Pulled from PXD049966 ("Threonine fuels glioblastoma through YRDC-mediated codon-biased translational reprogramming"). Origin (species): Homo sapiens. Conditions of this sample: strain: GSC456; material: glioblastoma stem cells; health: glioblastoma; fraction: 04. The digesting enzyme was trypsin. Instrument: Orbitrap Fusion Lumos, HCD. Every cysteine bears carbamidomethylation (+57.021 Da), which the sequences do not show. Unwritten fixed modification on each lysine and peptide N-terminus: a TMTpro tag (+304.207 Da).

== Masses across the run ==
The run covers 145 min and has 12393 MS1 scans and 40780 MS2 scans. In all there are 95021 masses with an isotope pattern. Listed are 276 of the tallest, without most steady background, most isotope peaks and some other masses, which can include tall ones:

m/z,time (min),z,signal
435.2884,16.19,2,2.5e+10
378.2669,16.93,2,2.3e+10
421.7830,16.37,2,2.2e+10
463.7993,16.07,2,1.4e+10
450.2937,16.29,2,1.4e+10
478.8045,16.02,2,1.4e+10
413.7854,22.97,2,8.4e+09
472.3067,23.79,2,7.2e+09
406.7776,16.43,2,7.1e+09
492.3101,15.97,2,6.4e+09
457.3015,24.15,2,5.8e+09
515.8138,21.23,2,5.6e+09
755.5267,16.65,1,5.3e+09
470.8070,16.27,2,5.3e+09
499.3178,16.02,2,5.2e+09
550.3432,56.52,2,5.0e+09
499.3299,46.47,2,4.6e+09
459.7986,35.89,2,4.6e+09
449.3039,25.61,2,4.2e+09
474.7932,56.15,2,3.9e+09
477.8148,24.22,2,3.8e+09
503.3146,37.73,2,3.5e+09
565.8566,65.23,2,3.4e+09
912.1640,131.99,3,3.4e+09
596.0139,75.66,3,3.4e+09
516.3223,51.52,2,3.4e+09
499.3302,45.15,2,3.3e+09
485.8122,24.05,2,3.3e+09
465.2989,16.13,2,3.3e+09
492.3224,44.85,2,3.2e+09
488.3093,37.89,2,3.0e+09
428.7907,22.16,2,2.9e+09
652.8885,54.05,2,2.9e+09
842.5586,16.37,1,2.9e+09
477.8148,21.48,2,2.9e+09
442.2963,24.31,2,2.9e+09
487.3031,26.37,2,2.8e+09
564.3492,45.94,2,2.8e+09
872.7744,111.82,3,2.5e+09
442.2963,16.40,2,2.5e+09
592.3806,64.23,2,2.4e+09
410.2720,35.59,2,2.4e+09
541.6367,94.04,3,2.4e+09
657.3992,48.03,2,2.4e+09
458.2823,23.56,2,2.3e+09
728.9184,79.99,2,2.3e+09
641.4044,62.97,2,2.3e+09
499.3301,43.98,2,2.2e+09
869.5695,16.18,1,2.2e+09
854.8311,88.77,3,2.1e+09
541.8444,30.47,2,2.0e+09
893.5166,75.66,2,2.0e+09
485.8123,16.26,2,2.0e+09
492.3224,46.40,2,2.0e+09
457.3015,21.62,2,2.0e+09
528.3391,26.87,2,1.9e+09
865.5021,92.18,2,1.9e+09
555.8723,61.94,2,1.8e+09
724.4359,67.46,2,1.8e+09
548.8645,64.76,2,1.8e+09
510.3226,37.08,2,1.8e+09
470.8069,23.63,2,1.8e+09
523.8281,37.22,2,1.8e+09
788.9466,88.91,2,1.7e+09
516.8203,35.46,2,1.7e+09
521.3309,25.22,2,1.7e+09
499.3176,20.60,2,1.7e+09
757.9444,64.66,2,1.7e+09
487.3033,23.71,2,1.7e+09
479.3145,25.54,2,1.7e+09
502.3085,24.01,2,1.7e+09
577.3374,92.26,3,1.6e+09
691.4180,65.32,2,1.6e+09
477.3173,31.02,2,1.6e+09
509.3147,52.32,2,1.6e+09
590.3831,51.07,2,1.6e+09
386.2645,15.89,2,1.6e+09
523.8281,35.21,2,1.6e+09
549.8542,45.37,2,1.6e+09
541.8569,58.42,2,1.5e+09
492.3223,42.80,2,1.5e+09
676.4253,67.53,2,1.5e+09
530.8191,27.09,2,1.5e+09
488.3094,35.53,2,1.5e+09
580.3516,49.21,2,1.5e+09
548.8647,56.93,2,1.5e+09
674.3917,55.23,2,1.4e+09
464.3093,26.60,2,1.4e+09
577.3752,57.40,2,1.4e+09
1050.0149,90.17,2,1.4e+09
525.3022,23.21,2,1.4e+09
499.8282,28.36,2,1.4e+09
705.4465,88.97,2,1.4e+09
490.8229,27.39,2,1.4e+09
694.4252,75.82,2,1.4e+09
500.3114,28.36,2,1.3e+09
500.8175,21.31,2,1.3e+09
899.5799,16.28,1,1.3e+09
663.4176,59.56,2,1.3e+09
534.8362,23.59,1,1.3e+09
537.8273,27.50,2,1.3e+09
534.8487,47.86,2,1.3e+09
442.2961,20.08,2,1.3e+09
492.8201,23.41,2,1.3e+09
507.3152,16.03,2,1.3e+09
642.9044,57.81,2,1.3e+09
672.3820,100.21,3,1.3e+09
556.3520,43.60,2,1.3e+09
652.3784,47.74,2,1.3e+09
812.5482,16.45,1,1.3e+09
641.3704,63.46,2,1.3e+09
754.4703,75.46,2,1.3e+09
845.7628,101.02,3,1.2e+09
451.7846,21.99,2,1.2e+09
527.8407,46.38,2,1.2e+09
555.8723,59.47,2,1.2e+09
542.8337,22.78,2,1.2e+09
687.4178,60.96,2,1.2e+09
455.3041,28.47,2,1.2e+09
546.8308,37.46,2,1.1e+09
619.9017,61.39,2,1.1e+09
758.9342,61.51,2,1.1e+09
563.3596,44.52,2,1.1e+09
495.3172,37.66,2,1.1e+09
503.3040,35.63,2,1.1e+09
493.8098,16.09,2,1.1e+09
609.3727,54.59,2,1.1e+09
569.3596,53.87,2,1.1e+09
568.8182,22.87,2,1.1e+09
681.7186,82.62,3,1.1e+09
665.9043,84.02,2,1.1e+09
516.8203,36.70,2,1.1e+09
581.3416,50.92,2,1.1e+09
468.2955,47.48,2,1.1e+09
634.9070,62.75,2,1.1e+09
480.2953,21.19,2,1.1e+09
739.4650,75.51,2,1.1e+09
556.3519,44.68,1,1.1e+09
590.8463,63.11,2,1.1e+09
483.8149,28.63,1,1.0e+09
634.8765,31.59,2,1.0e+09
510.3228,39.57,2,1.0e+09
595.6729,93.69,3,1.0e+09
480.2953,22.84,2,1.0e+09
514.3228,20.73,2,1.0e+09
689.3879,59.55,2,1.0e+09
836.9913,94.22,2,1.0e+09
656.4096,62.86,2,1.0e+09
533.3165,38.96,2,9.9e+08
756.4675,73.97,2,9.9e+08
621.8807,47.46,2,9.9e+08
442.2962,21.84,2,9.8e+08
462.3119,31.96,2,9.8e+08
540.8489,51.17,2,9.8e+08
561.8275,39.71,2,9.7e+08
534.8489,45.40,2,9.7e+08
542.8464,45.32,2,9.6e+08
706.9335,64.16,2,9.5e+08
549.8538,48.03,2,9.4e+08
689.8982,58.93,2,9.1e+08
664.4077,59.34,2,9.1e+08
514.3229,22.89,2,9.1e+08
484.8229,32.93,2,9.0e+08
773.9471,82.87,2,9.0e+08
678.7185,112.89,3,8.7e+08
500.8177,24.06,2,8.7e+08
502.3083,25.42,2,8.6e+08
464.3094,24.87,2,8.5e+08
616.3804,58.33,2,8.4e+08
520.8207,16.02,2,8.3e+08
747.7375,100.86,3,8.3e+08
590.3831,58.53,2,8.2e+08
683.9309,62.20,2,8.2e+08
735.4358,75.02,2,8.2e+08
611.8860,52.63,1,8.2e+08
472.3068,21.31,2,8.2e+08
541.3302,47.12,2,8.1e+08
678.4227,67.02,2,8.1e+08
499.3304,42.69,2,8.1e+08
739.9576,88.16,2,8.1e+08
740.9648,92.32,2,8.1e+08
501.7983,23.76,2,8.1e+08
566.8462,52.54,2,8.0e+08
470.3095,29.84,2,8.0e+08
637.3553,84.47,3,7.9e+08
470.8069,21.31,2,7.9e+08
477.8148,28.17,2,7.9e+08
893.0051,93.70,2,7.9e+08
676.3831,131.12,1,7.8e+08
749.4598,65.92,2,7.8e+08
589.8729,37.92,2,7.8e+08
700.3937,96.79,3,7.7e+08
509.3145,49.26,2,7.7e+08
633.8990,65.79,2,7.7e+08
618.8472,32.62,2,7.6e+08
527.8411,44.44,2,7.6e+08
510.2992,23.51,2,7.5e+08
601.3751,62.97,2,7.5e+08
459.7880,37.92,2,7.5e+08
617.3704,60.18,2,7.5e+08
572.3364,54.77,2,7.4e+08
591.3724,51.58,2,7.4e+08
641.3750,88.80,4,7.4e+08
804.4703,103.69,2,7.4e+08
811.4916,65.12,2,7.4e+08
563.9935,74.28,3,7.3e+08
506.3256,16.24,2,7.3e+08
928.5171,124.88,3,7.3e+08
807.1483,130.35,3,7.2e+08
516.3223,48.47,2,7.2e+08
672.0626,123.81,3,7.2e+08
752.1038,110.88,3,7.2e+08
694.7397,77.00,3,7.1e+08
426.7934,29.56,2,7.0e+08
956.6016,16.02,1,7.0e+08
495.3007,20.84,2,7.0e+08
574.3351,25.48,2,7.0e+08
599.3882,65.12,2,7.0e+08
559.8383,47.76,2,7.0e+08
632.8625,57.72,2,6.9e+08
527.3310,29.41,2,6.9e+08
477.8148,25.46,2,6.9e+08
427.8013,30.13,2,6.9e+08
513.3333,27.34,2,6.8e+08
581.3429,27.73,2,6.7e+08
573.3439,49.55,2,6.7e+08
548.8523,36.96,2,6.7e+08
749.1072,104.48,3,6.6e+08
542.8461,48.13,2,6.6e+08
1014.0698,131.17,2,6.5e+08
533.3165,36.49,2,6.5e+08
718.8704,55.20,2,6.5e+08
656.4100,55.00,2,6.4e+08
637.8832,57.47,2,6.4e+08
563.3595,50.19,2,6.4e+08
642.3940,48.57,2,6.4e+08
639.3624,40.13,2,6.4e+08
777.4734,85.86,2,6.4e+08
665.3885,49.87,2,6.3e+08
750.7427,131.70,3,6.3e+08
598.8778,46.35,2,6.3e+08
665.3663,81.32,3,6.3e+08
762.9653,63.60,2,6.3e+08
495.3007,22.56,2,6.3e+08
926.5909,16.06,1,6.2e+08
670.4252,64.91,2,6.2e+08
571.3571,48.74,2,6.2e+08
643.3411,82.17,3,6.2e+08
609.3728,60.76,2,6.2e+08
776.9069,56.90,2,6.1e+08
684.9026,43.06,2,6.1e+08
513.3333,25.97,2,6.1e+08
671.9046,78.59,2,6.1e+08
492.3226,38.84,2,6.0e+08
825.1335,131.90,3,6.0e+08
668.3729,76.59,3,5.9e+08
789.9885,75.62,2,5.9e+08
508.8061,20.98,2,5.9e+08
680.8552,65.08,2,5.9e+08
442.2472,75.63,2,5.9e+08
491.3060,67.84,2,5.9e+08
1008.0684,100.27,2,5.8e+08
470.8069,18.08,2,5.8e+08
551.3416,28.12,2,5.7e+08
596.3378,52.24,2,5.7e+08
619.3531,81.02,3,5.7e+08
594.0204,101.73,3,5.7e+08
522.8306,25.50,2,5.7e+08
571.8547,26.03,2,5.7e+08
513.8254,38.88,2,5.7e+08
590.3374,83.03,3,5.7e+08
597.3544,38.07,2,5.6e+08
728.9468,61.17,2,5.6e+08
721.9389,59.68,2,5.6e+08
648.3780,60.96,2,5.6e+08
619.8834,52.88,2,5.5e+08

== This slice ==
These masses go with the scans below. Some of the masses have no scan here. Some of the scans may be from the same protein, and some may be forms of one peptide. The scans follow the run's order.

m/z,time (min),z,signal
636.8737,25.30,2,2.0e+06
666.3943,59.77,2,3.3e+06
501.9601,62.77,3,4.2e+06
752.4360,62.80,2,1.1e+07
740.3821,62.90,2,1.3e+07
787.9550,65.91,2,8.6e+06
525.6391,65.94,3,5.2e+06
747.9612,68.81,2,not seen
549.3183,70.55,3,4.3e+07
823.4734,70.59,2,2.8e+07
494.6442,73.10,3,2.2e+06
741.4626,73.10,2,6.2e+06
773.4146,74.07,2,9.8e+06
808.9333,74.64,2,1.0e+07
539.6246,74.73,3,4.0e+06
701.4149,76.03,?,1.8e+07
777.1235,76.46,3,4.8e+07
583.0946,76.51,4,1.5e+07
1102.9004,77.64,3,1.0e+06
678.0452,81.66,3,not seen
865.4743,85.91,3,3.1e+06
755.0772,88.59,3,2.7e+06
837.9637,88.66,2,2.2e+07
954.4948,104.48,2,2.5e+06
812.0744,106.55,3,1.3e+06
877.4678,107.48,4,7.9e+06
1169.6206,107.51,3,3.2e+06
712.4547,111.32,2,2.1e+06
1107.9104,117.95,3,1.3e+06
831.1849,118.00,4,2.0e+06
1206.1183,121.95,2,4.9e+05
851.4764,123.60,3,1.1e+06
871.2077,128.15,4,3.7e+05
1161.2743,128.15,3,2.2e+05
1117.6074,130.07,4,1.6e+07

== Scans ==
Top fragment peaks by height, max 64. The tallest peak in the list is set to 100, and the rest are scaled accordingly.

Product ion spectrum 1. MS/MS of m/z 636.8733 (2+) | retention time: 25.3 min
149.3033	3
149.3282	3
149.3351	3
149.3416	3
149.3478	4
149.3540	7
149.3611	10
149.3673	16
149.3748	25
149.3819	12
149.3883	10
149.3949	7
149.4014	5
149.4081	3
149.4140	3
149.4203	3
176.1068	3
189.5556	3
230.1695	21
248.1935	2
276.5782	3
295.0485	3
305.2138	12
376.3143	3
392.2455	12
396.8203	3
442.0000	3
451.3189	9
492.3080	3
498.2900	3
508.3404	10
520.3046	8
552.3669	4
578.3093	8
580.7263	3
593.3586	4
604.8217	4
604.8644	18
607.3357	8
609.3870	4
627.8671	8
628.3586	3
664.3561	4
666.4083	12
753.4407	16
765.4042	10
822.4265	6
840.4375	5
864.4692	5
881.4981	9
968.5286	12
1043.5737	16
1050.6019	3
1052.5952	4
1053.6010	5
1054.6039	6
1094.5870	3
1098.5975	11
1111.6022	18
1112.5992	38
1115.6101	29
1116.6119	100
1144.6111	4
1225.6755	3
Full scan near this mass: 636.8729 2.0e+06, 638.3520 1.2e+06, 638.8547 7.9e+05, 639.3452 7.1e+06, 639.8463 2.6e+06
Marked peaks:
305.2138,whole tag
392.2455,b1
451.3189,y1
492.3080,a2
508.3404,y2
520.3046,b2
607.3357,b3
609.3870,y3
627.8671,parent-H2O++
628.3586,parent-NH3++
664.3561,b4
666.4083,y4
753.4407,y5
765.4042,b5
822.4265,b6
864.4692,y6-NH3
881.4981,y6
Assignment: SQSGTGK 0.99
From: ATP-dependent RNA helicase DDX19A (DDX19A, Q9NUU7) (or a close relative)

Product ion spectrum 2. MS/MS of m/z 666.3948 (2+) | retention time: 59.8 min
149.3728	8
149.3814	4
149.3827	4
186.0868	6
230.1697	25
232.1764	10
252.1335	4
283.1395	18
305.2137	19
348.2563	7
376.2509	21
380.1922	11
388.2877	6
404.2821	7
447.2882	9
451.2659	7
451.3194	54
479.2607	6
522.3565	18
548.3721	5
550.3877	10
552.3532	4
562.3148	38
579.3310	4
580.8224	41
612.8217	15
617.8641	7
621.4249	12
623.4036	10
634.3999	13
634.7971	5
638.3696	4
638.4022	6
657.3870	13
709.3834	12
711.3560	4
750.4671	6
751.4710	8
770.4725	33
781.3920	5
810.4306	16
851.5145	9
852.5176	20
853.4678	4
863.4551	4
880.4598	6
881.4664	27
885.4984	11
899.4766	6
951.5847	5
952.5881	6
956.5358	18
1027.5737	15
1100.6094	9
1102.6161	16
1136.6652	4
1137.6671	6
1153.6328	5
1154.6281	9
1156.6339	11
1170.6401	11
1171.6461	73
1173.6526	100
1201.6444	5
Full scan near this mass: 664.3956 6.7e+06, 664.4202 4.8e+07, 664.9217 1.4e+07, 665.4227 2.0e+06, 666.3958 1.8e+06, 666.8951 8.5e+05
Marked peaks:
305.2137,whole tag
348.2563,a1
376.2509,b1
447.2882,b2
451.3194,y1
522.3565,y2
562.3148,b3
623.4036,y3
657.3870,parent-H2O++
709.3834,b4
770.4725,y4
810.4306,b5
853.4678,a6
863.4551,b6-H2O
881.4664,b6
885.4984,y5
956.5358,y6
Assignment: AADFTAK 0.99
From: Serine-threonine kinase receptor-associated protein (STRAP, Q9Y3F4)

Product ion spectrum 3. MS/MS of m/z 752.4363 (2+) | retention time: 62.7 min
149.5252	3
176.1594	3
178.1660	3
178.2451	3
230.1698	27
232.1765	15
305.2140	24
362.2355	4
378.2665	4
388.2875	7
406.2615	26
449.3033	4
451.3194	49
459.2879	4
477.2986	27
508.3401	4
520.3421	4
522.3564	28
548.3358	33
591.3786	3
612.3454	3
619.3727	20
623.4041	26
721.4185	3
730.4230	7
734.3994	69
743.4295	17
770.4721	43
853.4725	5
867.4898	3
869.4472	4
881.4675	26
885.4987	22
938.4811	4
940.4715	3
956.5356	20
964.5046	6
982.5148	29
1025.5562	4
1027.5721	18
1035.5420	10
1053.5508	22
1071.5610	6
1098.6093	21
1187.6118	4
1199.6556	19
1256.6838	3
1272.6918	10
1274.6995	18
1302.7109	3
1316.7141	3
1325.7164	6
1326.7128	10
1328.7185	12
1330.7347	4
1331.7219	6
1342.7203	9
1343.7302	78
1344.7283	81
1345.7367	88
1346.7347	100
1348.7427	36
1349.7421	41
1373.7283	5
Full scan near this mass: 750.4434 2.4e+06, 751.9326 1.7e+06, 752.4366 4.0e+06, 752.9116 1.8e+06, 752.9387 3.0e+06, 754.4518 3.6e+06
Against scan 2, this peptide measures about 172.08 Da heavier. Recurring here: that scan's y1, y2, y3, y4, y5 and y6. Moved by the same mass: that scan's b1 to 548.3358 (b3 here), b2 to 619.3727 (b4 here), b3 to 734.3994 (b5 here), b4 to 881.4675 (b6 here), b5 to 982.5148 (b7 here).
Marked peaks:
305.2140,whole tag
378.2665,a1
406.2615,b1
449.3033,a2
451.3194,y1
459.2879,b2-H2O
477.2986,b2
520.3421,a3
522.3564,y2
548.3358,b3
591.3786,a4
619.3727,b4
623.4041,y3
734.3994,b5
743.4295,parent-H2O++
770.4721,y4
853.4725,a6
867.4898,y5-H2O
881.4675,b6
885.4987,y5
956.5356,y6
964.5046,b7-H2O
982.5148,b7
1025.5562,a8
1027.5721,y7
1035.5420,b8-H2O
1053.5508,b8
1098.6093,y8
Assignment: TAAADFTAK 0.99
From: Serine-threonine kinase receptor-associated protein (STRAP, Q9Y3F4)

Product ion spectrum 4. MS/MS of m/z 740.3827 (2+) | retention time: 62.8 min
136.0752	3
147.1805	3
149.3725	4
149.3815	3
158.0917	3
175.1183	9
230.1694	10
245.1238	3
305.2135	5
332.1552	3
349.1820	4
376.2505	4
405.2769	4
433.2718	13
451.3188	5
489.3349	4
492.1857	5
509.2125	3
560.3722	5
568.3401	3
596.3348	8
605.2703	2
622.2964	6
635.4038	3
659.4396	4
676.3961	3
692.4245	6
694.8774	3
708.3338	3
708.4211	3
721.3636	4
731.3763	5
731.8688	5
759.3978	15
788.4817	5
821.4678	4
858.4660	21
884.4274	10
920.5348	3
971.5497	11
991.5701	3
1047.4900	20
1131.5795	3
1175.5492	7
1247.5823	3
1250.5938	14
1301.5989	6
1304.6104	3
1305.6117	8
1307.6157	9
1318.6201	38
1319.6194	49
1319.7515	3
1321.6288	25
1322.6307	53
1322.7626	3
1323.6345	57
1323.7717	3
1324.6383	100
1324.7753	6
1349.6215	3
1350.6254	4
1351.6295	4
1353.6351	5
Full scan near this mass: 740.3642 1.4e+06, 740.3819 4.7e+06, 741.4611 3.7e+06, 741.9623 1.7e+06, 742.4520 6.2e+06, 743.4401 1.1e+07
Marked peaks:
136.0752,immonium Y
158.0917,y1-NH3
175.1183,y1
245.1238,y2-NH3
305.2135,whole tag
332.1552,y3-NH3
349.1820,y3
405.2769,a1
433.2718,b1
492.1857,y4-NH3
509.2125,y4
568.3401,a2
596.3348,b2
605.2703,y5-NH3
622.2964,y5
721.3636,y6
731.3763,parent-H2O++
731.8688,parent-NH3++
759.3978,b3
858.4660,b4
884.4274,y7
971.5497,b5
1047.4900,y8
1131.5795,b6
Assignment: QYYVLCSSR 0.99
From: ATP-dependent RNA helicase DDX19A (DDX19A, Q9NUU7) (or a close relative)

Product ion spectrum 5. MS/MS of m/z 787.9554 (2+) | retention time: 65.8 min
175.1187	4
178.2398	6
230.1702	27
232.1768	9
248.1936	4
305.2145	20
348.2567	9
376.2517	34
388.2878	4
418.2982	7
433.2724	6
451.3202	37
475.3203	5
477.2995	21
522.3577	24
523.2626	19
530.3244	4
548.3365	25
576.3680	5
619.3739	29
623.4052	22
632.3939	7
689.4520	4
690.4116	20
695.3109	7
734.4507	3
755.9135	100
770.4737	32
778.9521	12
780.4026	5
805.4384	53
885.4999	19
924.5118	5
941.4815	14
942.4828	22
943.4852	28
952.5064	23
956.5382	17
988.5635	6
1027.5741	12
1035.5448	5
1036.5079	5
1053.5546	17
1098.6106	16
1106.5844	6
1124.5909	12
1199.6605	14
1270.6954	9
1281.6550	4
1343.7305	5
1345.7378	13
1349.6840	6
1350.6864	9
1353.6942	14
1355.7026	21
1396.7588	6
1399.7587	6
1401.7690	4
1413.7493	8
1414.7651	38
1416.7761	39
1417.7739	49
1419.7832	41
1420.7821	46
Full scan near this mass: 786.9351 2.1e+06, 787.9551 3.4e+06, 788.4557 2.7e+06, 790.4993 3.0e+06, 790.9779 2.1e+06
Relative to scan 3, the neutral mass is about 71.04 Da heavier. The peaks in common include that scan's y1, y2, y3, y4, y5, y6, y7 and y8. Moved by the same mass: that scan's b1 to 477.2995 (b2 here), b2 to 548.3365 (b3 here), b3 to 619.3739 (b4 here), b4 to 690.4116 (b5 here), b5 to 805.4384 (b6 here).
Marked peaks:
305.2145,whole tag
348.2567,a1
376.2517,b1
451.3202,y1
477.2995,b2
522.3577,y2
530.3244,b3-H2O
548.3365,b3
619.3739,b4
623.4052,y3
690.4116,b5
770.4737,y4
778.9521,parent-H2O++
805.4384,b6
885.4999,y5
924.5118,a7
952.5064,b7
956.5382,y6
1027.5741,y7
1035.5448,b8-H2O
1053.5546,b8
1098.6106,y8
1106.5844,b9-H2O
1124.5909,b9
1199.6605,y9
Assignment: ATAAADFTAK 0.99
From: Serine-threonine kinase receptor-associated protein (STRAP, Q9Y3F4)

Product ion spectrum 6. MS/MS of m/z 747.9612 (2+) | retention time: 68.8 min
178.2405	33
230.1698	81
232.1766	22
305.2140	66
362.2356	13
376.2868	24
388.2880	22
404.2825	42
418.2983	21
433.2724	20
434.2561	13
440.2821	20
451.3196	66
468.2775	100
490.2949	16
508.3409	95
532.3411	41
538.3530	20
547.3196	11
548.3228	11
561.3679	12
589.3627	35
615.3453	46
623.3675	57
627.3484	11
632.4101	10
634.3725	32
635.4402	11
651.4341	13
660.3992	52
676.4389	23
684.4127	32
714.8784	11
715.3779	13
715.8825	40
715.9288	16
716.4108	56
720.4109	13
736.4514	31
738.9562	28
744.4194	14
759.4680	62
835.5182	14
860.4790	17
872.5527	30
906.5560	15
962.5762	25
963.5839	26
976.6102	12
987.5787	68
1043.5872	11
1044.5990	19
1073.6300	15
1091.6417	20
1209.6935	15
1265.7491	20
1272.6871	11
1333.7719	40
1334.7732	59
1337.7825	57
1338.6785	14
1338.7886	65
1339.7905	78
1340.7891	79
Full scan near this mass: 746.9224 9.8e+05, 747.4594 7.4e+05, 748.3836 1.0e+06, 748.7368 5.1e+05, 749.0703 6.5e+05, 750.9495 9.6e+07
Marked peaks:
305.2140,whole tag
362.2356,b1
433.2724,b2
451.3196,y1
490.2949,b3
508.3409,y2
561.3679,a4
589.3627,b4
623.3675,y3
660.3992,b5
736.4514,y4
738.9562,parent-H2O++
759.4680,b6
835.5182,y5
872.5527,b7
906.5560,y6
987.5787,b8
1044.5990,b9
Assignment: GAGVAVLN[+0.9840]GK 0.99
From: Influenza virus NS1A-binding protein (IVNS1ABP, Q9Y6Y0)

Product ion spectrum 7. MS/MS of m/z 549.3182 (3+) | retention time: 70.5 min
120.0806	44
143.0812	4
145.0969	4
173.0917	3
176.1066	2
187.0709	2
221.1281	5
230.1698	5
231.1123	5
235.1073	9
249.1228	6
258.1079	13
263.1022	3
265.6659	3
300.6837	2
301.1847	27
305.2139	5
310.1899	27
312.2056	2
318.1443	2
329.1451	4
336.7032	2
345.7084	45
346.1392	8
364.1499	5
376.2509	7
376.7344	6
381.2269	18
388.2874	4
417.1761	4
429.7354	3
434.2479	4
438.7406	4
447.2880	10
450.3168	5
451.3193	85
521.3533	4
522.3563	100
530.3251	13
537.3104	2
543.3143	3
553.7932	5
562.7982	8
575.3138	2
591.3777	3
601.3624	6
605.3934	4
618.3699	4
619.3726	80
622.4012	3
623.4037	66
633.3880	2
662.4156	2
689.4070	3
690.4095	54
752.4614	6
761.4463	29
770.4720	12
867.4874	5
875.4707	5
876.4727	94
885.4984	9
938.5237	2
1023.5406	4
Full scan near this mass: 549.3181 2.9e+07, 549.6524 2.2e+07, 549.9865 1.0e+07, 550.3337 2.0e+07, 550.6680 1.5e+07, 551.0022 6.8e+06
Relative to scan 5, the neutral mass is about 71.04 Da heavier. Recurring here: scan 5's b1, y1, y2, y3, y4 and y5. Shifted by that mass: scan 5's b3 to 619.3726 (b4 here), b4 to 690.4095 (b5 here), b5 to 761.4463 (b6 here), b6 to 876.4727 (b7 here), b7 to 1023.5406 (b8 here).
Marked peaks:
120.0806,immonium F
143.0812,internal AA
145.0969,internal AT-CO
173.0917,internal AT
187.0709,internal AD
221.1281,internal FT-CO
231.1123,internal FT-H2O
235.1073,internal DF-CO
249.1228,internal FT
258.1079,internal AAD
263.1022,internal DF
305.2139,whole tag
312.2056,y3++
329.1451,internal AAAD
346.1392,internal DFT-H2O
364.1499,internal DFT
376.2509,b1
376.7344,y4-H2O++
434.2479,y5-H2O++
447.2880,b2
451.3193,y1
522.3563,y2
530.3251,b3-H2O
543.3143,parent-H2O+++
591.3777,a4
601.3624,b4-H2O
605.3934,y3-H2O
619.3726,b4
623.4037,y3
662.4156,a5
690.4095,b5
752.4614,y4-H2O
761.4463,b6
770.4720,y4
867.4874,y5-H2O
876.4727,b7
885.4984,y5
938.5237,y6-H2O
1023.5406,b8
Assignment: AATAAADFTAK 0.99
From: Serine-threonine kinase receptor-associated protein (STRAP, Q9Y3F4)

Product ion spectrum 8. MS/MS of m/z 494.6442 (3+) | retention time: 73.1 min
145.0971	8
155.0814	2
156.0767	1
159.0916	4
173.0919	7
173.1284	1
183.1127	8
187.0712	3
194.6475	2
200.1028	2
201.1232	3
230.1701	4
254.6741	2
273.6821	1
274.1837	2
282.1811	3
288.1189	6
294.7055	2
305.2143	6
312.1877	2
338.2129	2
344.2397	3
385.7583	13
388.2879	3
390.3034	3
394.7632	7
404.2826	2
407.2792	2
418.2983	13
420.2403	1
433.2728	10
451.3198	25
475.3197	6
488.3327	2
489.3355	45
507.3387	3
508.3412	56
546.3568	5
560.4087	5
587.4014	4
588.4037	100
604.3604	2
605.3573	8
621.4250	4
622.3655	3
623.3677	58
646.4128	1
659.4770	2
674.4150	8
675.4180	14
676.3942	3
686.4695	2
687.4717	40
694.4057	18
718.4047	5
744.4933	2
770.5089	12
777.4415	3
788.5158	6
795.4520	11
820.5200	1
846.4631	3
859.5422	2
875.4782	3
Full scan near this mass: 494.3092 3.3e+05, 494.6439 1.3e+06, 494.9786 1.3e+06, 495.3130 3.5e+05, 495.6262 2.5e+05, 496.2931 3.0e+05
Marked peaks:
145.0971,internal TA-CO
155.0814,internal TA-H2O
173.0919,internal TA
173.1284,internal VT-CO
183.1127,internal VT-H2O
187.0712,internal AD
201.1232,internal VT
254.6741,y2++
288.1189,internal TAD
305.2143,whole tag
312.1877,y3++
390.3034,a1
418.2983,b1
451.3198,y1
489.3355,b2
508.3412,y2
560.4087,a3
588.4037,b3
605.3573,y3-H2O
623.3677,y3
659.4770,a4
676.3942,y4-H2O
687.4717,b4
694.4057,y4
770.5089,b5-H2O
777.4415,y5-H2O
788.5158,b5
795.4520,y5
Assignment: IAVVTADGK 0.99
From: Ribosome-recycling factor, mitochondrial (MRRF, Q96E11)

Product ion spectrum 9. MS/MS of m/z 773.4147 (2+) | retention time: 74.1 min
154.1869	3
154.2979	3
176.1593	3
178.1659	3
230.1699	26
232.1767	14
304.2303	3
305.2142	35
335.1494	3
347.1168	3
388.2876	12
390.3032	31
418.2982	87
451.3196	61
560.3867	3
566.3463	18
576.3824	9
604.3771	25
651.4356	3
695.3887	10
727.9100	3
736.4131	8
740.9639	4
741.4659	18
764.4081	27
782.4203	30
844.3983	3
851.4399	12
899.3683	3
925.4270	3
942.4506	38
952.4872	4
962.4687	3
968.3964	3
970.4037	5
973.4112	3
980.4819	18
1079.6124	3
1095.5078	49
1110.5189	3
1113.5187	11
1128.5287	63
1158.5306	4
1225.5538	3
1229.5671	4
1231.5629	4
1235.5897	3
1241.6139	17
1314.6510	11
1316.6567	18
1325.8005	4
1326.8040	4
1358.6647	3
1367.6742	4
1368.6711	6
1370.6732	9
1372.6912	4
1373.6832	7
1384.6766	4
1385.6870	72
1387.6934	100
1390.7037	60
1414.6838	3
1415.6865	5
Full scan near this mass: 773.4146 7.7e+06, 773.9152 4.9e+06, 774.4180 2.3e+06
Marked peaks:
305.2142,whole tag
347.1168,internal WC
390.3032,a1
418.2982,b1
451.3196,y1
566.3463,y2
576.3824,a2
604.3771,b2
695.3887,y3
736.4131,a3
764.4081,b3
782.4203,y4
851.4399,b4
925.4270,y5-NH3
942.4506,y5
952.4872,a5
962.4687,b5-H2O
980.4819,b5
1095.5078,b6
1110.5189,y6-H2O
1128.5287,y6
Assignment: LWCSEDK 0.99
From: Serine-threonine kinase receptor-associated protein (STRAP, Q9Y3F4)

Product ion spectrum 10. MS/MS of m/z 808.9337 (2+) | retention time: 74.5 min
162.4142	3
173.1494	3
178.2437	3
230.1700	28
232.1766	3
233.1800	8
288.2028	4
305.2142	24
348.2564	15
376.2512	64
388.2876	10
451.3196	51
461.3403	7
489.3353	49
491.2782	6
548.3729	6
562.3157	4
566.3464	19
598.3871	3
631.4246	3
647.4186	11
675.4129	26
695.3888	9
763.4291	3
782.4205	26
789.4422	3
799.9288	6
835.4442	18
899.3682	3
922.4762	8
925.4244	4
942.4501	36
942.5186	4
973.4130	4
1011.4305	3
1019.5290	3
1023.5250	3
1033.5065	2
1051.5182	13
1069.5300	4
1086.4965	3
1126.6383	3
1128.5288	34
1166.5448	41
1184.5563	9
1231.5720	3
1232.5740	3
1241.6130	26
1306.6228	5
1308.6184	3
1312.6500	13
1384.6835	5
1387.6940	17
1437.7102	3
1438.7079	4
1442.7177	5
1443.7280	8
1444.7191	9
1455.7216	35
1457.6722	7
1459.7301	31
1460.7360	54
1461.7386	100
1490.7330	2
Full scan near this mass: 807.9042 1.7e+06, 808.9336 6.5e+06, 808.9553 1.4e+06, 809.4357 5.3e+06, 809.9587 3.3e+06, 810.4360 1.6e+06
Relative to scan 9, this peptide measures about 71.04 Da heavier. The peaks in common include that scan's y1, y2, y3, y4, y5 and y6. Shifted by that mass: that scan's b1 to 489.3353 (b2 here), b2 to 675.4129 (b3 here), b3 to 835.4442 (b4 here), b4 to 922.4762 (b5 here), b5 to 1051.5182 (b6 here).
Marked peaks:
305.2142,whole tag
348.2564,a1
376.2512,b1
451.3196,y1
461.3403,a2
489.3353,b2
566.3464,y2
647.4186,a3
675.4129,b3
695.3888,y3
782.4205,y4
799.9288,parent-H2O++
835.4442,b4
922.4762,b5
925.4244,y5-NH3
942.4501,y5
1023.5250,a6
1033.5065,b6-H2O
1051.5182,b6
1128.5288,y6
1166.5448,b7
1241.6130,y7
Assignment: ALWCSEDK 0.99
From: Serine-threonine kinase receptor-associated protein (STRAP, Q9Y3F4)

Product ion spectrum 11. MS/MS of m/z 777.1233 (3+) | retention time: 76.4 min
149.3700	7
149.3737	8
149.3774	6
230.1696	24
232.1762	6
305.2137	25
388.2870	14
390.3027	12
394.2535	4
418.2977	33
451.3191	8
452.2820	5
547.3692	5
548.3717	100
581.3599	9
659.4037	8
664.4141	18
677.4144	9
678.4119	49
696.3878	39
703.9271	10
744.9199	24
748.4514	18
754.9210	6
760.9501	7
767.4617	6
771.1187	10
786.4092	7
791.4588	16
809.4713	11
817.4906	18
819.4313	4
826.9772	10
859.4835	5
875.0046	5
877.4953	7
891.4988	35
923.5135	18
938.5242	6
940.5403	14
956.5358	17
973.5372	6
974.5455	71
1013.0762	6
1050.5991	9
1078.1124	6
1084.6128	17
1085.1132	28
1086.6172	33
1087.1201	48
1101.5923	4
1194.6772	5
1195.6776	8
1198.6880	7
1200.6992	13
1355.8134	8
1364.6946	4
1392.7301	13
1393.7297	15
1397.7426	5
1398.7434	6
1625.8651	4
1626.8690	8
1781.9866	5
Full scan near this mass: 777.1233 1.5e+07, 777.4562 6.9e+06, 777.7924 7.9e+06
Marked peaks:
305.2137,whole tag
390.3027,a1
418.2977,b1
451.3191,y1
548.3717,y2
581.3599,b2
659.4037,y3-H2O
677.4144,y3
678.4119,b6++
696.3878,b3
703.9271,y7++
748.4514,y4
760.9501,y8++
771.1187,parent-H2O+++
791.4588,b8++
809.4713,b4
817.4906,y9++
826.9772,b9++
859.4835,y5-H2O
875.0046,y10++
877.4953,y5
891.4988,b10++
923.5135,b5
956.5358,y11++
974.5455,y6
1355.8134,b6
1781.9866,b10
Assignment: IYDLNKPEAEPK 0.99
From: Serine-threonine kinase receptor-associated protein (STRAP, Q9Y3F4)

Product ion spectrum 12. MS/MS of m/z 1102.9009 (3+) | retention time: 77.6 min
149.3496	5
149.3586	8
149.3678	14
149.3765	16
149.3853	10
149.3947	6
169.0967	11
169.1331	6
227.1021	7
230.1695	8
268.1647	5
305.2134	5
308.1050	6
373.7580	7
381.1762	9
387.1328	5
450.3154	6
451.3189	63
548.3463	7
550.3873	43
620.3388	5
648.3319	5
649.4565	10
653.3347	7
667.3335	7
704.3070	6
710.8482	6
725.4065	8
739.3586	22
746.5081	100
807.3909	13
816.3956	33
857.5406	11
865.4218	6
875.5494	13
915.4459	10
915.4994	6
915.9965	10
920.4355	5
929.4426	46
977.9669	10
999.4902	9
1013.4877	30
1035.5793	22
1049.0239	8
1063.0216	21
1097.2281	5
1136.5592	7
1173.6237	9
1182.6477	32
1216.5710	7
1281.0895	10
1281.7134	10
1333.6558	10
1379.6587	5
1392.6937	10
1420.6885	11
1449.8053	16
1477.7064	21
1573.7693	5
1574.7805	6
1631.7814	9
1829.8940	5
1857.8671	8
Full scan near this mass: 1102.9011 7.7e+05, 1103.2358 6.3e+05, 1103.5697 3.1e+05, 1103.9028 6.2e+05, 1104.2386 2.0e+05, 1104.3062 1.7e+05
Marked peaks:
169.0967,internal PA
227.1021,internal PE
268.1647,internal PAV
305.2134,whole tag
308.1050,internal FC
373.7580,y4++
381.1762,internal PGPE
387.1328,internal CEP
451.3189,y1
548.3463,b2
550.3873,y2
649.4565,y3
667.3335,b11++
704.3070,internal PAVFCE
710.8482,b12++
725.4065,y10++
739.3586,b13++
746.5081,y4
807.3909,b15-H2O++
816.3956,b15++
857.5406,y5-H2O
875.5494,y5
915.4994,y14++
915.9965,y14++ isotope
920.4355,b17-H2O++
929.4426,b17++
977.9669,b18++
1013.4877,b19++
1035.5793,y6
1063.0216,b20++
1097.2281,parent-NH3+++
1136.5592,b21++
1173.6237,b10
1182.6477,y7
1216.5710,b22++
1281.0895,b23++
1281.7134,y8
1333.6558,b11
1392.6937,a12
1420.6885,b12
1449.8053,y10
1477.7064,b13
1631.7814,b15
1829.8940,a17
1857.8671,b17
Assignment: SRPNASGGAACSGPGPEPAVFCEPVVK 0.99
From: 2',5'-phosphodiesterase 12 (PDE12, Q6L8Q7)

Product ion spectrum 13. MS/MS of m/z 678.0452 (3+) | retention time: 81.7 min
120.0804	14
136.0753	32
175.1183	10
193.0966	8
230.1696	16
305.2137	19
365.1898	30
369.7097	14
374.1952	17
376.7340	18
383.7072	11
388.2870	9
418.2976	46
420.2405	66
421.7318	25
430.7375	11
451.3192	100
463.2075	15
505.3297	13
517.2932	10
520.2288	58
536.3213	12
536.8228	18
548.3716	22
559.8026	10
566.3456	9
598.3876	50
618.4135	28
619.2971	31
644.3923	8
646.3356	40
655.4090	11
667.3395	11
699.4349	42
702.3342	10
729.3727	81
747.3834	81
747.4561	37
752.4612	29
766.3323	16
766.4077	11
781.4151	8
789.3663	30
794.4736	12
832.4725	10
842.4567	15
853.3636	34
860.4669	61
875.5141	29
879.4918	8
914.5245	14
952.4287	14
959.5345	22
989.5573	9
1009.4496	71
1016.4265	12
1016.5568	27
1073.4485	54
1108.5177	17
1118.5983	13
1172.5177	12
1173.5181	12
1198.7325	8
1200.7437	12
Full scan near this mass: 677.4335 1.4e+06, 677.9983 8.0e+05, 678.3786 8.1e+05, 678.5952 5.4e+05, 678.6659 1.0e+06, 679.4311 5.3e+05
Marked peaks:
120.0804,immonium F
305.2137,whole tag
418.2976,b1
451.3192,y1
505.3297,b2
598.3876,y2
618.4135,b3
699.4349,y3
747.4561,b4
875.5141,b5
914.5245,y5
989.5573,b6
1016.5568,parent++
1118.5983,b7
Assignment: ISLEQNESQTFK 0.99
From: Kinesin-like protein KIF13A (KIF13A, Q9H1H9)

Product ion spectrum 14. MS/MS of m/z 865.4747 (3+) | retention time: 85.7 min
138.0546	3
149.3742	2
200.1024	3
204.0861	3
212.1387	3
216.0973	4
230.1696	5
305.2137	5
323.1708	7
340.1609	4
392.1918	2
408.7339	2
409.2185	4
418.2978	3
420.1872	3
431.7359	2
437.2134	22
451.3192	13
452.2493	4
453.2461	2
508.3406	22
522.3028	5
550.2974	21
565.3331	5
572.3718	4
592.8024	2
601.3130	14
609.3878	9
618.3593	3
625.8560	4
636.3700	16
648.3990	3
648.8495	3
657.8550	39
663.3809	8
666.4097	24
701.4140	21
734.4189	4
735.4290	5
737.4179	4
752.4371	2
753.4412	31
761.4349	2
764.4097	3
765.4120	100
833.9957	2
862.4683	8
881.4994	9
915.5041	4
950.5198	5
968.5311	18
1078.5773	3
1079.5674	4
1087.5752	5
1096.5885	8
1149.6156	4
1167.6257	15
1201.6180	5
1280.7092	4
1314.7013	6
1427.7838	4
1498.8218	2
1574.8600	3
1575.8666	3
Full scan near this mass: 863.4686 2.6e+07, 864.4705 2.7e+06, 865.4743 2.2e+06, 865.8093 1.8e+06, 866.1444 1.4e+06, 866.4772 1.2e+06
Compared with scan 1, this peptide measures about 1321.67 Da heavier. Shared peaks include scan 1's y1, y2, y3, y4, y5 and y6.
Marked peaks:
200.1024,internal AQ
216.0973,internal QS
305.2137,whole tag
323.1708,internal PPQ
340.1609,internal PQN
437.2134,internal PPQN
451.3192,y1
452.2493,b1
453.2461,internal PQNL
508.3406,y2
550.2974,internal PPQNL
565.3331,b2
572.3718,b3-CH4SO
609.3878,y3
618.3593,b3-H2O
636.3700,b3
648.3990,y4-H2O
663.3809,internal PPQNLI
666.4097,y4
701.4140,b4-CH4SO
735.4290,y5-H2O
737.4179,a4
753.4412,y5
765.4120,b4
862.4683,b5
881.4994,y6
915.5041,y15++
950.5198,y7-H2O
968.5311,y7
1078.5773,y8-H2O
1079.5674,y8-NH3
1087.5752,b7
1096.5885,y8
1149.6156,y9-H2O
1167.6257,y9
1201.6180,b8
1280.7092,y10
1314.7013,b9
1427.7838,b10
1498.8218,b11
Assignment: M[+15.9949]LAEPPQNLIAQSQSGTGK 0.99
From: ATP-dependent RNA helicase DDX19A (DDX19A, Q9NUU7) (or a close relative)

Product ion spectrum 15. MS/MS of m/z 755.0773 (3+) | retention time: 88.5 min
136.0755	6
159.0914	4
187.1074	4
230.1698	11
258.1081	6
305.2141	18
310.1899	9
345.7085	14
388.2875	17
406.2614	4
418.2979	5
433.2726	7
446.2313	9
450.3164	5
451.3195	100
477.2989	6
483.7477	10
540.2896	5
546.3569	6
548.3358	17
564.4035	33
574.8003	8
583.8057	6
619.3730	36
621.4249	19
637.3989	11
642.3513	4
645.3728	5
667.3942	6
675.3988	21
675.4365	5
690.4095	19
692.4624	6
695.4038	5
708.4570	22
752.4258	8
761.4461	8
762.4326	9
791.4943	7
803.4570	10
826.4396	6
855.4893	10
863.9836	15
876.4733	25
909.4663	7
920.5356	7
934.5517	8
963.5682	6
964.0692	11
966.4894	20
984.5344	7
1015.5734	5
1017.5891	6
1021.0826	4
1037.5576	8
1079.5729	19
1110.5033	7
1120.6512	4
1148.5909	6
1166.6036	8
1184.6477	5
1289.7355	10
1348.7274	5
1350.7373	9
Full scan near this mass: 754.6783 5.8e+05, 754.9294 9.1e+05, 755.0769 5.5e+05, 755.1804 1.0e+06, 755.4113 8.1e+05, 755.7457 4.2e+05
Marked peaks:
305.2141,whole tag
433.2726,b1
451.3195,y1
546.3569,b2
564.4035,y2
621.4249,y3
675.3988,b3
708.4570,y4
762.4326,b4
791.4943,y5-CH4SO
855.4893,y5
909.4663,b5
920.5356,y6-CH4SO
966.4894,b6
984.5344,y6
1015.5734,b7-CH4SO
1079.5729,b7
1120.6512,y8-CH4SO
1148.5909,b8-H2O
1166.6036,b8
1184.6477,y8
Assignment: QLESM[+15.9949]GISLEM[+15.9949]SGIK 0.99
From: Kinesin-like protein KIF13A (KIF13A, Q9H1H9)

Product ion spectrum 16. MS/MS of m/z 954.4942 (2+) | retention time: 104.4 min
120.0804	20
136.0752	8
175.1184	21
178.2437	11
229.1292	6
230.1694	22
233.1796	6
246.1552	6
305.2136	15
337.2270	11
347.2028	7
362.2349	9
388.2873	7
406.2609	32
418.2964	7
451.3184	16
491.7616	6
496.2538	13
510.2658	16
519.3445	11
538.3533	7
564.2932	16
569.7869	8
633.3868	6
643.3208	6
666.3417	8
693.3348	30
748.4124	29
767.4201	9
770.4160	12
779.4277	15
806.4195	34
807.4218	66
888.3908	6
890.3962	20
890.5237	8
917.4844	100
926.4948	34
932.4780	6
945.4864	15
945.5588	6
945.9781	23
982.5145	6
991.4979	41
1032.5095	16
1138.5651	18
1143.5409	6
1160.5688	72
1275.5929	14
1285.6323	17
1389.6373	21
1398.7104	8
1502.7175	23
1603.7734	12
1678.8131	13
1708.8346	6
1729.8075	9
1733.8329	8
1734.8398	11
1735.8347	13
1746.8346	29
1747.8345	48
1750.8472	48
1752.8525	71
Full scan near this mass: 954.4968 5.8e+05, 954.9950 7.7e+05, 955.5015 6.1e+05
Marked peaks:
120.0804,immonium F
136.0752,immonium Y
175.1184,y1
229.1292,y2-NH3
246.1552,y2
305.2136,whole tag
347.2028,y3
406.2609,b1
510.2658,y4
519.3445,b2
633.3868,b3
748.4124,b4
770.4160,y6
917.4844,y7
945.4864,parent-H2O++
945.9781,parent-NH3++
991.4979,b6
1032.5095,y8
1138.5651,b7
1143.5409,y9-NH3
1160.5688,y9
1275.5929,y10
1285.6323,b8
1389.6373,y11
1398.7104,b9
1502.7175,y12
Assignment: TINDQDFFLYTAR 0.99
From: Mitogen-activated protein kinase kinase kinase 4 (MAP3K4, Q9Y6R4)

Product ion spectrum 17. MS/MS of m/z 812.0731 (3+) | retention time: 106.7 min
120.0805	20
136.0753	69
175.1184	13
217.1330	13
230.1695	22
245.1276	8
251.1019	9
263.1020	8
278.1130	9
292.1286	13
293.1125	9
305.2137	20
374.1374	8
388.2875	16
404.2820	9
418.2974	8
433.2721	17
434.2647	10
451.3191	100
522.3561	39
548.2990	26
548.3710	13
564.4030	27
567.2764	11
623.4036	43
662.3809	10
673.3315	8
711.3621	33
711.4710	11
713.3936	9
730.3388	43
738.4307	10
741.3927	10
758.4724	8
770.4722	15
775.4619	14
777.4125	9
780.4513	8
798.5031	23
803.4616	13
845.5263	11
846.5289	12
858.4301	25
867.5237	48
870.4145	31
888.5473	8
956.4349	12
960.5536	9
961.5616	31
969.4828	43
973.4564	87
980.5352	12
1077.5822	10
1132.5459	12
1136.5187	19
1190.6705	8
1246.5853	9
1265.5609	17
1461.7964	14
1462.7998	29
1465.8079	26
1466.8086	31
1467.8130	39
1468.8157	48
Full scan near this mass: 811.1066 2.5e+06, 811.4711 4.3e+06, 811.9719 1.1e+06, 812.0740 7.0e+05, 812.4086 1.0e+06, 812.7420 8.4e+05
Marked peaks:
120.0805,immonium F
136.0753,immonium Y
217.1330,internal PF-CO
245.1276,internal PF
263.1020,internal FD
293.1125,internal YE
305.2137,whole tag
433.2721,b1
434.2647,y5++
451.3191,y1
522.3561,y2
548.2990,b2
623.4036,y3
711.3621,b3
770.4722,y4
858.4301,b4
867.5237,y5
956.4349,b5-NH3
973.4564,b5
1136.5187,b6
1265.5609,b7
Assignment: QDYFDYESTNPFTAK 0.99
From: Rab11 family-interacting protein 2 (RAB11FIP2, Q7L804)

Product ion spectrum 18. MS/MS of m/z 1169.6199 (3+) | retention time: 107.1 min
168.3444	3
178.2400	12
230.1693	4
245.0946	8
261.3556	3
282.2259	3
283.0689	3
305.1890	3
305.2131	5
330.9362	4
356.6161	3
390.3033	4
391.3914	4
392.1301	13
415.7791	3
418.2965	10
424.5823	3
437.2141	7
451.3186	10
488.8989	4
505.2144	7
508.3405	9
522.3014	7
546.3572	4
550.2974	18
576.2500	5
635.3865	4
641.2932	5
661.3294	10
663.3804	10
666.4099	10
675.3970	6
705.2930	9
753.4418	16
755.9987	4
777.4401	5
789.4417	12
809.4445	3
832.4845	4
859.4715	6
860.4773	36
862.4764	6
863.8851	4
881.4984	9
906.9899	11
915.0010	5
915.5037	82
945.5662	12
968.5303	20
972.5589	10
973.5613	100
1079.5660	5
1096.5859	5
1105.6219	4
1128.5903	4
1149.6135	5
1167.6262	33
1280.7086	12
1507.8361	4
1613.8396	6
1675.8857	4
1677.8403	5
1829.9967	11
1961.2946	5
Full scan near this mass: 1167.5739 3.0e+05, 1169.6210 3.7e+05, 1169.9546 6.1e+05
Against scan 14, this peptide measures about 912.44 Da heavier. Recurring here: that scan's y4, y5, y6, y7, y8, y9, y10 and y15++. Moved by the same mass: scan 14's b4 to 1677.8403 (b12 here).
Marked peaks:
245.0946,internal PM[+15.9949]
305.2131,whole tag
390.3033,a1
392.1301,internal PM[+15.9949]M[+15.9949]
418.2965,b1
437.2141,internal PPQN
451.3186,y1
505.2144,internal LPM[+15.9949]M[+15.9949]
508.3405,y2
546.3572,b2
550.2974,internal PPQNL
576.2500,internal PM[+15.9949]M[+15.9949]LA
663.3804,internal PPQNLI
666.4099,y4
675.3970,b3
705.2930,internal PM[+15.9949]M[+15.9949]LAE
753.4418,y5
789.4417,b4
809.4445,y13-H2O++
832.4845,a5
860.4773,b5
881.4984,y6
906.9899,y15-NH3++
915.5037,y15++
945.5662,a6
968.5303,y7
973.5613,b6
1079.5660,y8-NH3
1096.5859,y8
1149.6135,y9-H2O
1167.6262,y9
1280.7086,y10
1507.8361,y12
1613.8396,b12-CH4SO
1677.8403,b12
1829.9967,y15
Assignment: IQENALPM[+15.9949]M[+15.9949]LAEPPQNLIAQSQSGTGK 0.99
From: ATP-dependent RNA helicase DDX19A (DDX19A, Q9NUU7)

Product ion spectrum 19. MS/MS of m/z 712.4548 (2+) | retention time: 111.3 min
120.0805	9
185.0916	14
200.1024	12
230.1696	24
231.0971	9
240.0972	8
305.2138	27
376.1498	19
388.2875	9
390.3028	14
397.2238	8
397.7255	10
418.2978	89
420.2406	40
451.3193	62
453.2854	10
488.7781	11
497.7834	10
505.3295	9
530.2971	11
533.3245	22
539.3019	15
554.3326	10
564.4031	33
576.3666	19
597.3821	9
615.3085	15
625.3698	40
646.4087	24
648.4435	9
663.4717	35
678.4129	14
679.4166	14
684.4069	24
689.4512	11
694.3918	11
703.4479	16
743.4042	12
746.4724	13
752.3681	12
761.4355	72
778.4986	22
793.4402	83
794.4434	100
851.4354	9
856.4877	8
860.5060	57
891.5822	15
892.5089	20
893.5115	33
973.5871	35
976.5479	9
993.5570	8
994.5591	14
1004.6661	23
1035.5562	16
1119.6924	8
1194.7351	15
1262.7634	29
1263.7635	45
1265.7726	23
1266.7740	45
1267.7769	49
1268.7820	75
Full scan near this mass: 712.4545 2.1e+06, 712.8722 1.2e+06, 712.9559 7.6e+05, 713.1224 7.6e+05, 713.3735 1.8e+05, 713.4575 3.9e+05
Marked peaks:
305.2138,whole tag
420.2406,b1
451.3193,y1
505.3295,a2
533.3245,b2
564.4031,y2
646.4087,b3
663.4717,y3
703.4479,parent-H2O++
761.4355,b4
778.4986,y4
860.5060,b5
891.5822,y5
973.5871,b6
1004.6661,y6
Assignment: DLLDVLK 0.99
From: Mitogen-activated protein kinase kinase kinase 4 (MAP3K4, Q9Y6R4)

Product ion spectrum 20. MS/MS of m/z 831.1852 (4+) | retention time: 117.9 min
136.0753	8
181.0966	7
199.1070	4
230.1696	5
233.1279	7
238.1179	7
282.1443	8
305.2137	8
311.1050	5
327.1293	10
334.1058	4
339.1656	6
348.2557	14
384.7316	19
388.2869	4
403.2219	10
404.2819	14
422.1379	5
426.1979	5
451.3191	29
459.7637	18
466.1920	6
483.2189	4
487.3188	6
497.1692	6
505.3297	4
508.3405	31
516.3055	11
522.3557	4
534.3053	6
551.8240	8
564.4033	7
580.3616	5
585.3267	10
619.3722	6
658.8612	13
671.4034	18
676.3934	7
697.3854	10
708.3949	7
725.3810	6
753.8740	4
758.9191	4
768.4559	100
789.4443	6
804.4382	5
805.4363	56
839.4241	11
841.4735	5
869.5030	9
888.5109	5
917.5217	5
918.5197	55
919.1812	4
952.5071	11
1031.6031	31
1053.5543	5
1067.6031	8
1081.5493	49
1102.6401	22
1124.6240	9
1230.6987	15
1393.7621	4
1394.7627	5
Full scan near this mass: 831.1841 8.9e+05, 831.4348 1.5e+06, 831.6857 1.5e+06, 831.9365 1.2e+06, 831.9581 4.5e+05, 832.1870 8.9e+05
Marked peaks:
136.0753,immonium Y
181.0966,internal PT-H2O
199.1070,internal PT
305.2137,whole tag
311.1050,internal YM[+15.9949]
334.1058,internal M[+15.9949]AD
384.7316,y4++
404.2819,b1
451.3191,y1
487.3188,b2-H2O
497.1692,internal YM[+15.9949]AD
505.3297,b2
508.3405,y2
534.3053,y7++
619.3722,b3
671.4034,y3
676.3934,b4
768.4559,y4
805.4363,b5
869.5030,y5
918.5197,b6
1031.6031,b7
1067.6031,y7
1102.6401,b8
1124.6240,y8
1230.6987,b9
1393.7621,b10
1394.7627,b10 isotope
Assignment: VTNGELLAQYM[+15.9949]ADAASELGPTTPYGK 0.99
From: Endophilin-B2 (SH3GLB2, Q9NR46)

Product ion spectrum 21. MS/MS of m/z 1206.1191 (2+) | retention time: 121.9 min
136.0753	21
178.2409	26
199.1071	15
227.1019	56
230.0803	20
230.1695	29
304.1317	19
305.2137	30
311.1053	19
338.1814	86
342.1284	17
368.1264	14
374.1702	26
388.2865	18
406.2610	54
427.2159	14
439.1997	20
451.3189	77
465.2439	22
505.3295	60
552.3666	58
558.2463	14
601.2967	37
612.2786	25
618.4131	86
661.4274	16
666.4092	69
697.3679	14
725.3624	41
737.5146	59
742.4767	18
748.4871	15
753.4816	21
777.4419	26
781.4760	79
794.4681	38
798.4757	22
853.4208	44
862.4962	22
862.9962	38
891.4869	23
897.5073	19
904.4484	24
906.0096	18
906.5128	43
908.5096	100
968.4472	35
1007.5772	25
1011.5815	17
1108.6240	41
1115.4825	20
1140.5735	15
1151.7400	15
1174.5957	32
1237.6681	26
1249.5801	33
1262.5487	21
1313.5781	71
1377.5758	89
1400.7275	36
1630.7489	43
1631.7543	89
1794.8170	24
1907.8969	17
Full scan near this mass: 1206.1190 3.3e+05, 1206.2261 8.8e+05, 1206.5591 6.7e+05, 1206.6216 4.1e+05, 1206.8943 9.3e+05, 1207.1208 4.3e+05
Marked peaks:
136.0753,immonium Y
305.2137,whole tag
338.1814,y2
406.2610,b1
505.3295,b2
618.4131,b3
753.4816,a4
781.4760,b4
1630.7489,y13
Assignment: TVLYPYCAPYALELDYR 0.90
From: 2',5'-phosphodiesterase 12 (PDE12, Q6L8Q7)

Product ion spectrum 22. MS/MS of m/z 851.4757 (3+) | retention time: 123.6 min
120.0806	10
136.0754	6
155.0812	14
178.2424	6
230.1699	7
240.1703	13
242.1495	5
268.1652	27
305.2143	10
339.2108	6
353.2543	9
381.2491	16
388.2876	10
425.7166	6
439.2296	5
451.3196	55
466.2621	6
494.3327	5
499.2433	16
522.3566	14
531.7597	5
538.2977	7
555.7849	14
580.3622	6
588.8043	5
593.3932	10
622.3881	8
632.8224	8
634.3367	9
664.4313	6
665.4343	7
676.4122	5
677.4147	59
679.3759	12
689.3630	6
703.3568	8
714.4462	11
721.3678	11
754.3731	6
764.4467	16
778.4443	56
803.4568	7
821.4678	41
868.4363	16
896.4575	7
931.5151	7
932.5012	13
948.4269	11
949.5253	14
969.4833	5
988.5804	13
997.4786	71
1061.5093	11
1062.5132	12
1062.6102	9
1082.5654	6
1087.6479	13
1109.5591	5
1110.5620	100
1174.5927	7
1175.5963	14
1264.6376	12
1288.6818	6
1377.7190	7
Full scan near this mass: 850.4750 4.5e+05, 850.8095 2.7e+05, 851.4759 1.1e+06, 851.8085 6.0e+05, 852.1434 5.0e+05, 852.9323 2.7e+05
Marked peaks:
120.0806,immonium F
155.0812,internal PG
242.1495,internal IQ
268.1652,internal LPG
305.2143,whole tag
339.2108,y3++
381.2491,internal LPGL
451.3196,y1
466.2621,y6-H2O++
494.3327,internal PGLLI
580.3622,y2
622.3881,internal PGLLIQ
634.3367,b3
677.4147,y3
703.3568,b4-H2O
721.3678,b4
764.4467,y4
803.4568,y5-H2O
821.4678,y5
868.4363,b5
931.5151,y6-H2O
932.5012,y6-NH3
949.5253,y6
969.4833,a6
997.4786,b6
1062.6102,y7
1082.5654,a7
1110.5620,b7
1264.6376,b9
1377.7190,b10
Assignment: EEASFELPGLLIQGSPEK 0.99
From: Rab11 family-interacting protein 2 (RAB11FIP2, Q7L804)
Likely interfering peptide: SYDYDLIIIGGGSGGLAAAK, 3+, precursor 850.47. Ions: y2 522.3566, y3 593.3932, y4 664.4313, b5 948.4269, b6 1061.5093, b7 1174.5927

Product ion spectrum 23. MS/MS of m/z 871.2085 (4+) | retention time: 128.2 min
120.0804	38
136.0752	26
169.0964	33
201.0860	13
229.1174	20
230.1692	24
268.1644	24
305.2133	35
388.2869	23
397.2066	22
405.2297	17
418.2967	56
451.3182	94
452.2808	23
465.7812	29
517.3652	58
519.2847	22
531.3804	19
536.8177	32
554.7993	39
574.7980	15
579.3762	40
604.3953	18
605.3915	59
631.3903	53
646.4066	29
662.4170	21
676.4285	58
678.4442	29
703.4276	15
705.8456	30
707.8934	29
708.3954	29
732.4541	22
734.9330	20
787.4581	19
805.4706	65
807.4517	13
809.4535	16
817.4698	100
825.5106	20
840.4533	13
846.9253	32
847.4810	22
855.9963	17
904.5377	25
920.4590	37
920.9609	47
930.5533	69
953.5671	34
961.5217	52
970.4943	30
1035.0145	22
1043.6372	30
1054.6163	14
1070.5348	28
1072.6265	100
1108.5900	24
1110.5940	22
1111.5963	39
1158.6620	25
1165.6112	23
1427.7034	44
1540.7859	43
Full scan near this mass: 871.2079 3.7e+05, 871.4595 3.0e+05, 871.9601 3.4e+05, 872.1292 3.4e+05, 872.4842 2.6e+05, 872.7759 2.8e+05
Marked peaks:
120.0804,immonium F
305.2133,whole tag
418.2967,b1
451.3182,y1
531.3804,b2
579.3762,y2
646.4066,b3
678.4442,y3
703.4276,b4
817.4698,b5
825.5106,y4
846.9253,y12++
920.4590,y13++
920.9609,y13++ isotope
930.5533,b6
953.5671,y5
1043.6372,b7
1158.6620,b8
Assignment: LLDGNLLDGQAEVFGSDDDHIQFVQK 0.99
From: Influenza virus NS1A-binding protein (IVNS1ABP, Q9Y6Y0)

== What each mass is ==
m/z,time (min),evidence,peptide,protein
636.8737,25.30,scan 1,SQSGTGK,DDX19A (or a close relative)
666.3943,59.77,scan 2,AADFTAK,STRAP
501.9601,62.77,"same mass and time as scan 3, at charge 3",TAAADFTAK,STRAP
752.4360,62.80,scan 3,TAAADFTAK,STRAP
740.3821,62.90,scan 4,QYYVLCSSR,DDX19A (or a close relative)
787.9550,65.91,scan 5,ATAAADFTAK,STRAP
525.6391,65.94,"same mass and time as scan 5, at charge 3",ATAAADFTAK,STRAP
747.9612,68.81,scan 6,GAGVAVLN[+0.9840]GK,IVNS1ABP
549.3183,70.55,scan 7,AATAAADFTAK,STRAP
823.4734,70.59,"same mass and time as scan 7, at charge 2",AATAAADFTAK,STRAP
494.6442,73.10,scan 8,IAVVTADGK,MRRF
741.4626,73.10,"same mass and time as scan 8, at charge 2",IAVVTADGK,MRRF
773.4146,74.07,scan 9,LWCSEDK,STRAP
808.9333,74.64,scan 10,ALWCSEDK,STRAP
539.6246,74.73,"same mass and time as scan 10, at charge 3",ALWCSEDK,STRAP
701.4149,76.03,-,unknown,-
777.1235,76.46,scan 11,IYDLNKPEAEPK,STRAP
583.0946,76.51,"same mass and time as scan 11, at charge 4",IYDLNKPEAEPK,STRAP
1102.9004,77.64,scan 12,SRPNASGGAACSGPGPEPAVFCEPVVK,PDE12
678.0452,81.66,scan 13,ISLEQNESQTFK,KIF13A
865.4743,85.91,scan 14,M[+15.9949]LAEPPQNLIAQSQSGTGK,DDX19A (or a close relative)
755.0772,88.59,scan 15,QLESM[+15.9949]GISLEM[+15.9949]SGIK,KIF13A
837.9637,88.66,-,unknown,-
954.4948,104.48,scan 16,TINDQDFFLYTAR,MAP3K4
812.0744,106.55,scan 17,QDYFDYESTNPFTAK,RAB11FIP2
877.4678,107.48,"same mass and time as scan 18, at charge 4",IQENALPM[+15.9949]M[+15.9949]LAEPPQNLIAQSQSGTGK,DDX19A
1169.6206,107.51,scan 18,IQENALPM[+15.9949]M[+15.9949]LAEPPQNLIAQSQSGTGK,DDX19A
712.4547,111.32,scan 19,DLLDVLK,MAP3K4
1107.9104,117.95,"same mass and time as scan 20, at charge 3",VTNGELLAQYM[+15.9949]ADAASELGPTTPYGK,SH3GLB2
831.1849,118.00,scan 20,VTNGELLAQYM[+15.9949]ADAASELGPTTPYGK,SH3GLB2
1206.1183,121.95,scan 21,TVLYPYCAPYALELDYR,PDE12
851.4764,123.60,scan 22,EEASFELPGLLIQGSPEK,RAB11FIP2
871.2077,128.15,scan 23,LLDGNLLDGQAEVFGSDDDHIQFVQK,IVNS1ABP
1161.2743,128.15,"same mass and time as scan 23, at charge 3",LLDGNLLDGQAEVFGSDDDHIQFVQK,IVNS1ABP
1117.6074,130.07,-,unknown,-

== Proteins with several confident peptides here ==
- Scans 1, 4, 14 and 18: 4 peptides of ATP-dependent RNA helicase DDX19A (DDX19A, Q9NUU7). These scans cover residues 117-143 and 308-316 of its 478 residues. 3 of the peptides could also come from a close relative.
- Scans 2, 3, 5, 7, 9, 10 and 11: 7 peptides of Serine-threonine kinase receptor-associated protein (STRAP, Q9Y3F4). These scans cover residues 74-84, 126-137 and 149-156 of its 350 residues.
- Scans 6 and 23: 2 peptides of Influenza virus NS1A-binding protein (IVNS1ABP, Q9Y6Y0). These scans cover residues 231-256 and 551-560 of its 642 residues.
- Scans 12 and 21: 2 peptides of 2',5'-phosphodiesterase 12 (PDE12, Q6L8Q7). These scans cover residues 98-124 and 315-331 of its 609 residues.
- Scans 13 and 15: 2 peptides of Kinesin-like protein KIF13A (KIF13A, Q9H1H9). These scans cover residues 133-144 and 427-441 of its 1805 residues.
- Scans 16 and 19: 2 peptides of Mitogen-activated protein kinase kinase kinase 4 (MAP3K4, Q9Y6R4). These scans cover residues 276-288 and 840-846 of its 1608 residues.
- Scans 17 and 22: 2 peptides of Rab11 family-interacting protein 2 (RAB11FIP2, Q7L804). These scans cover residues 62-79 and 397-411 of its 512 residues.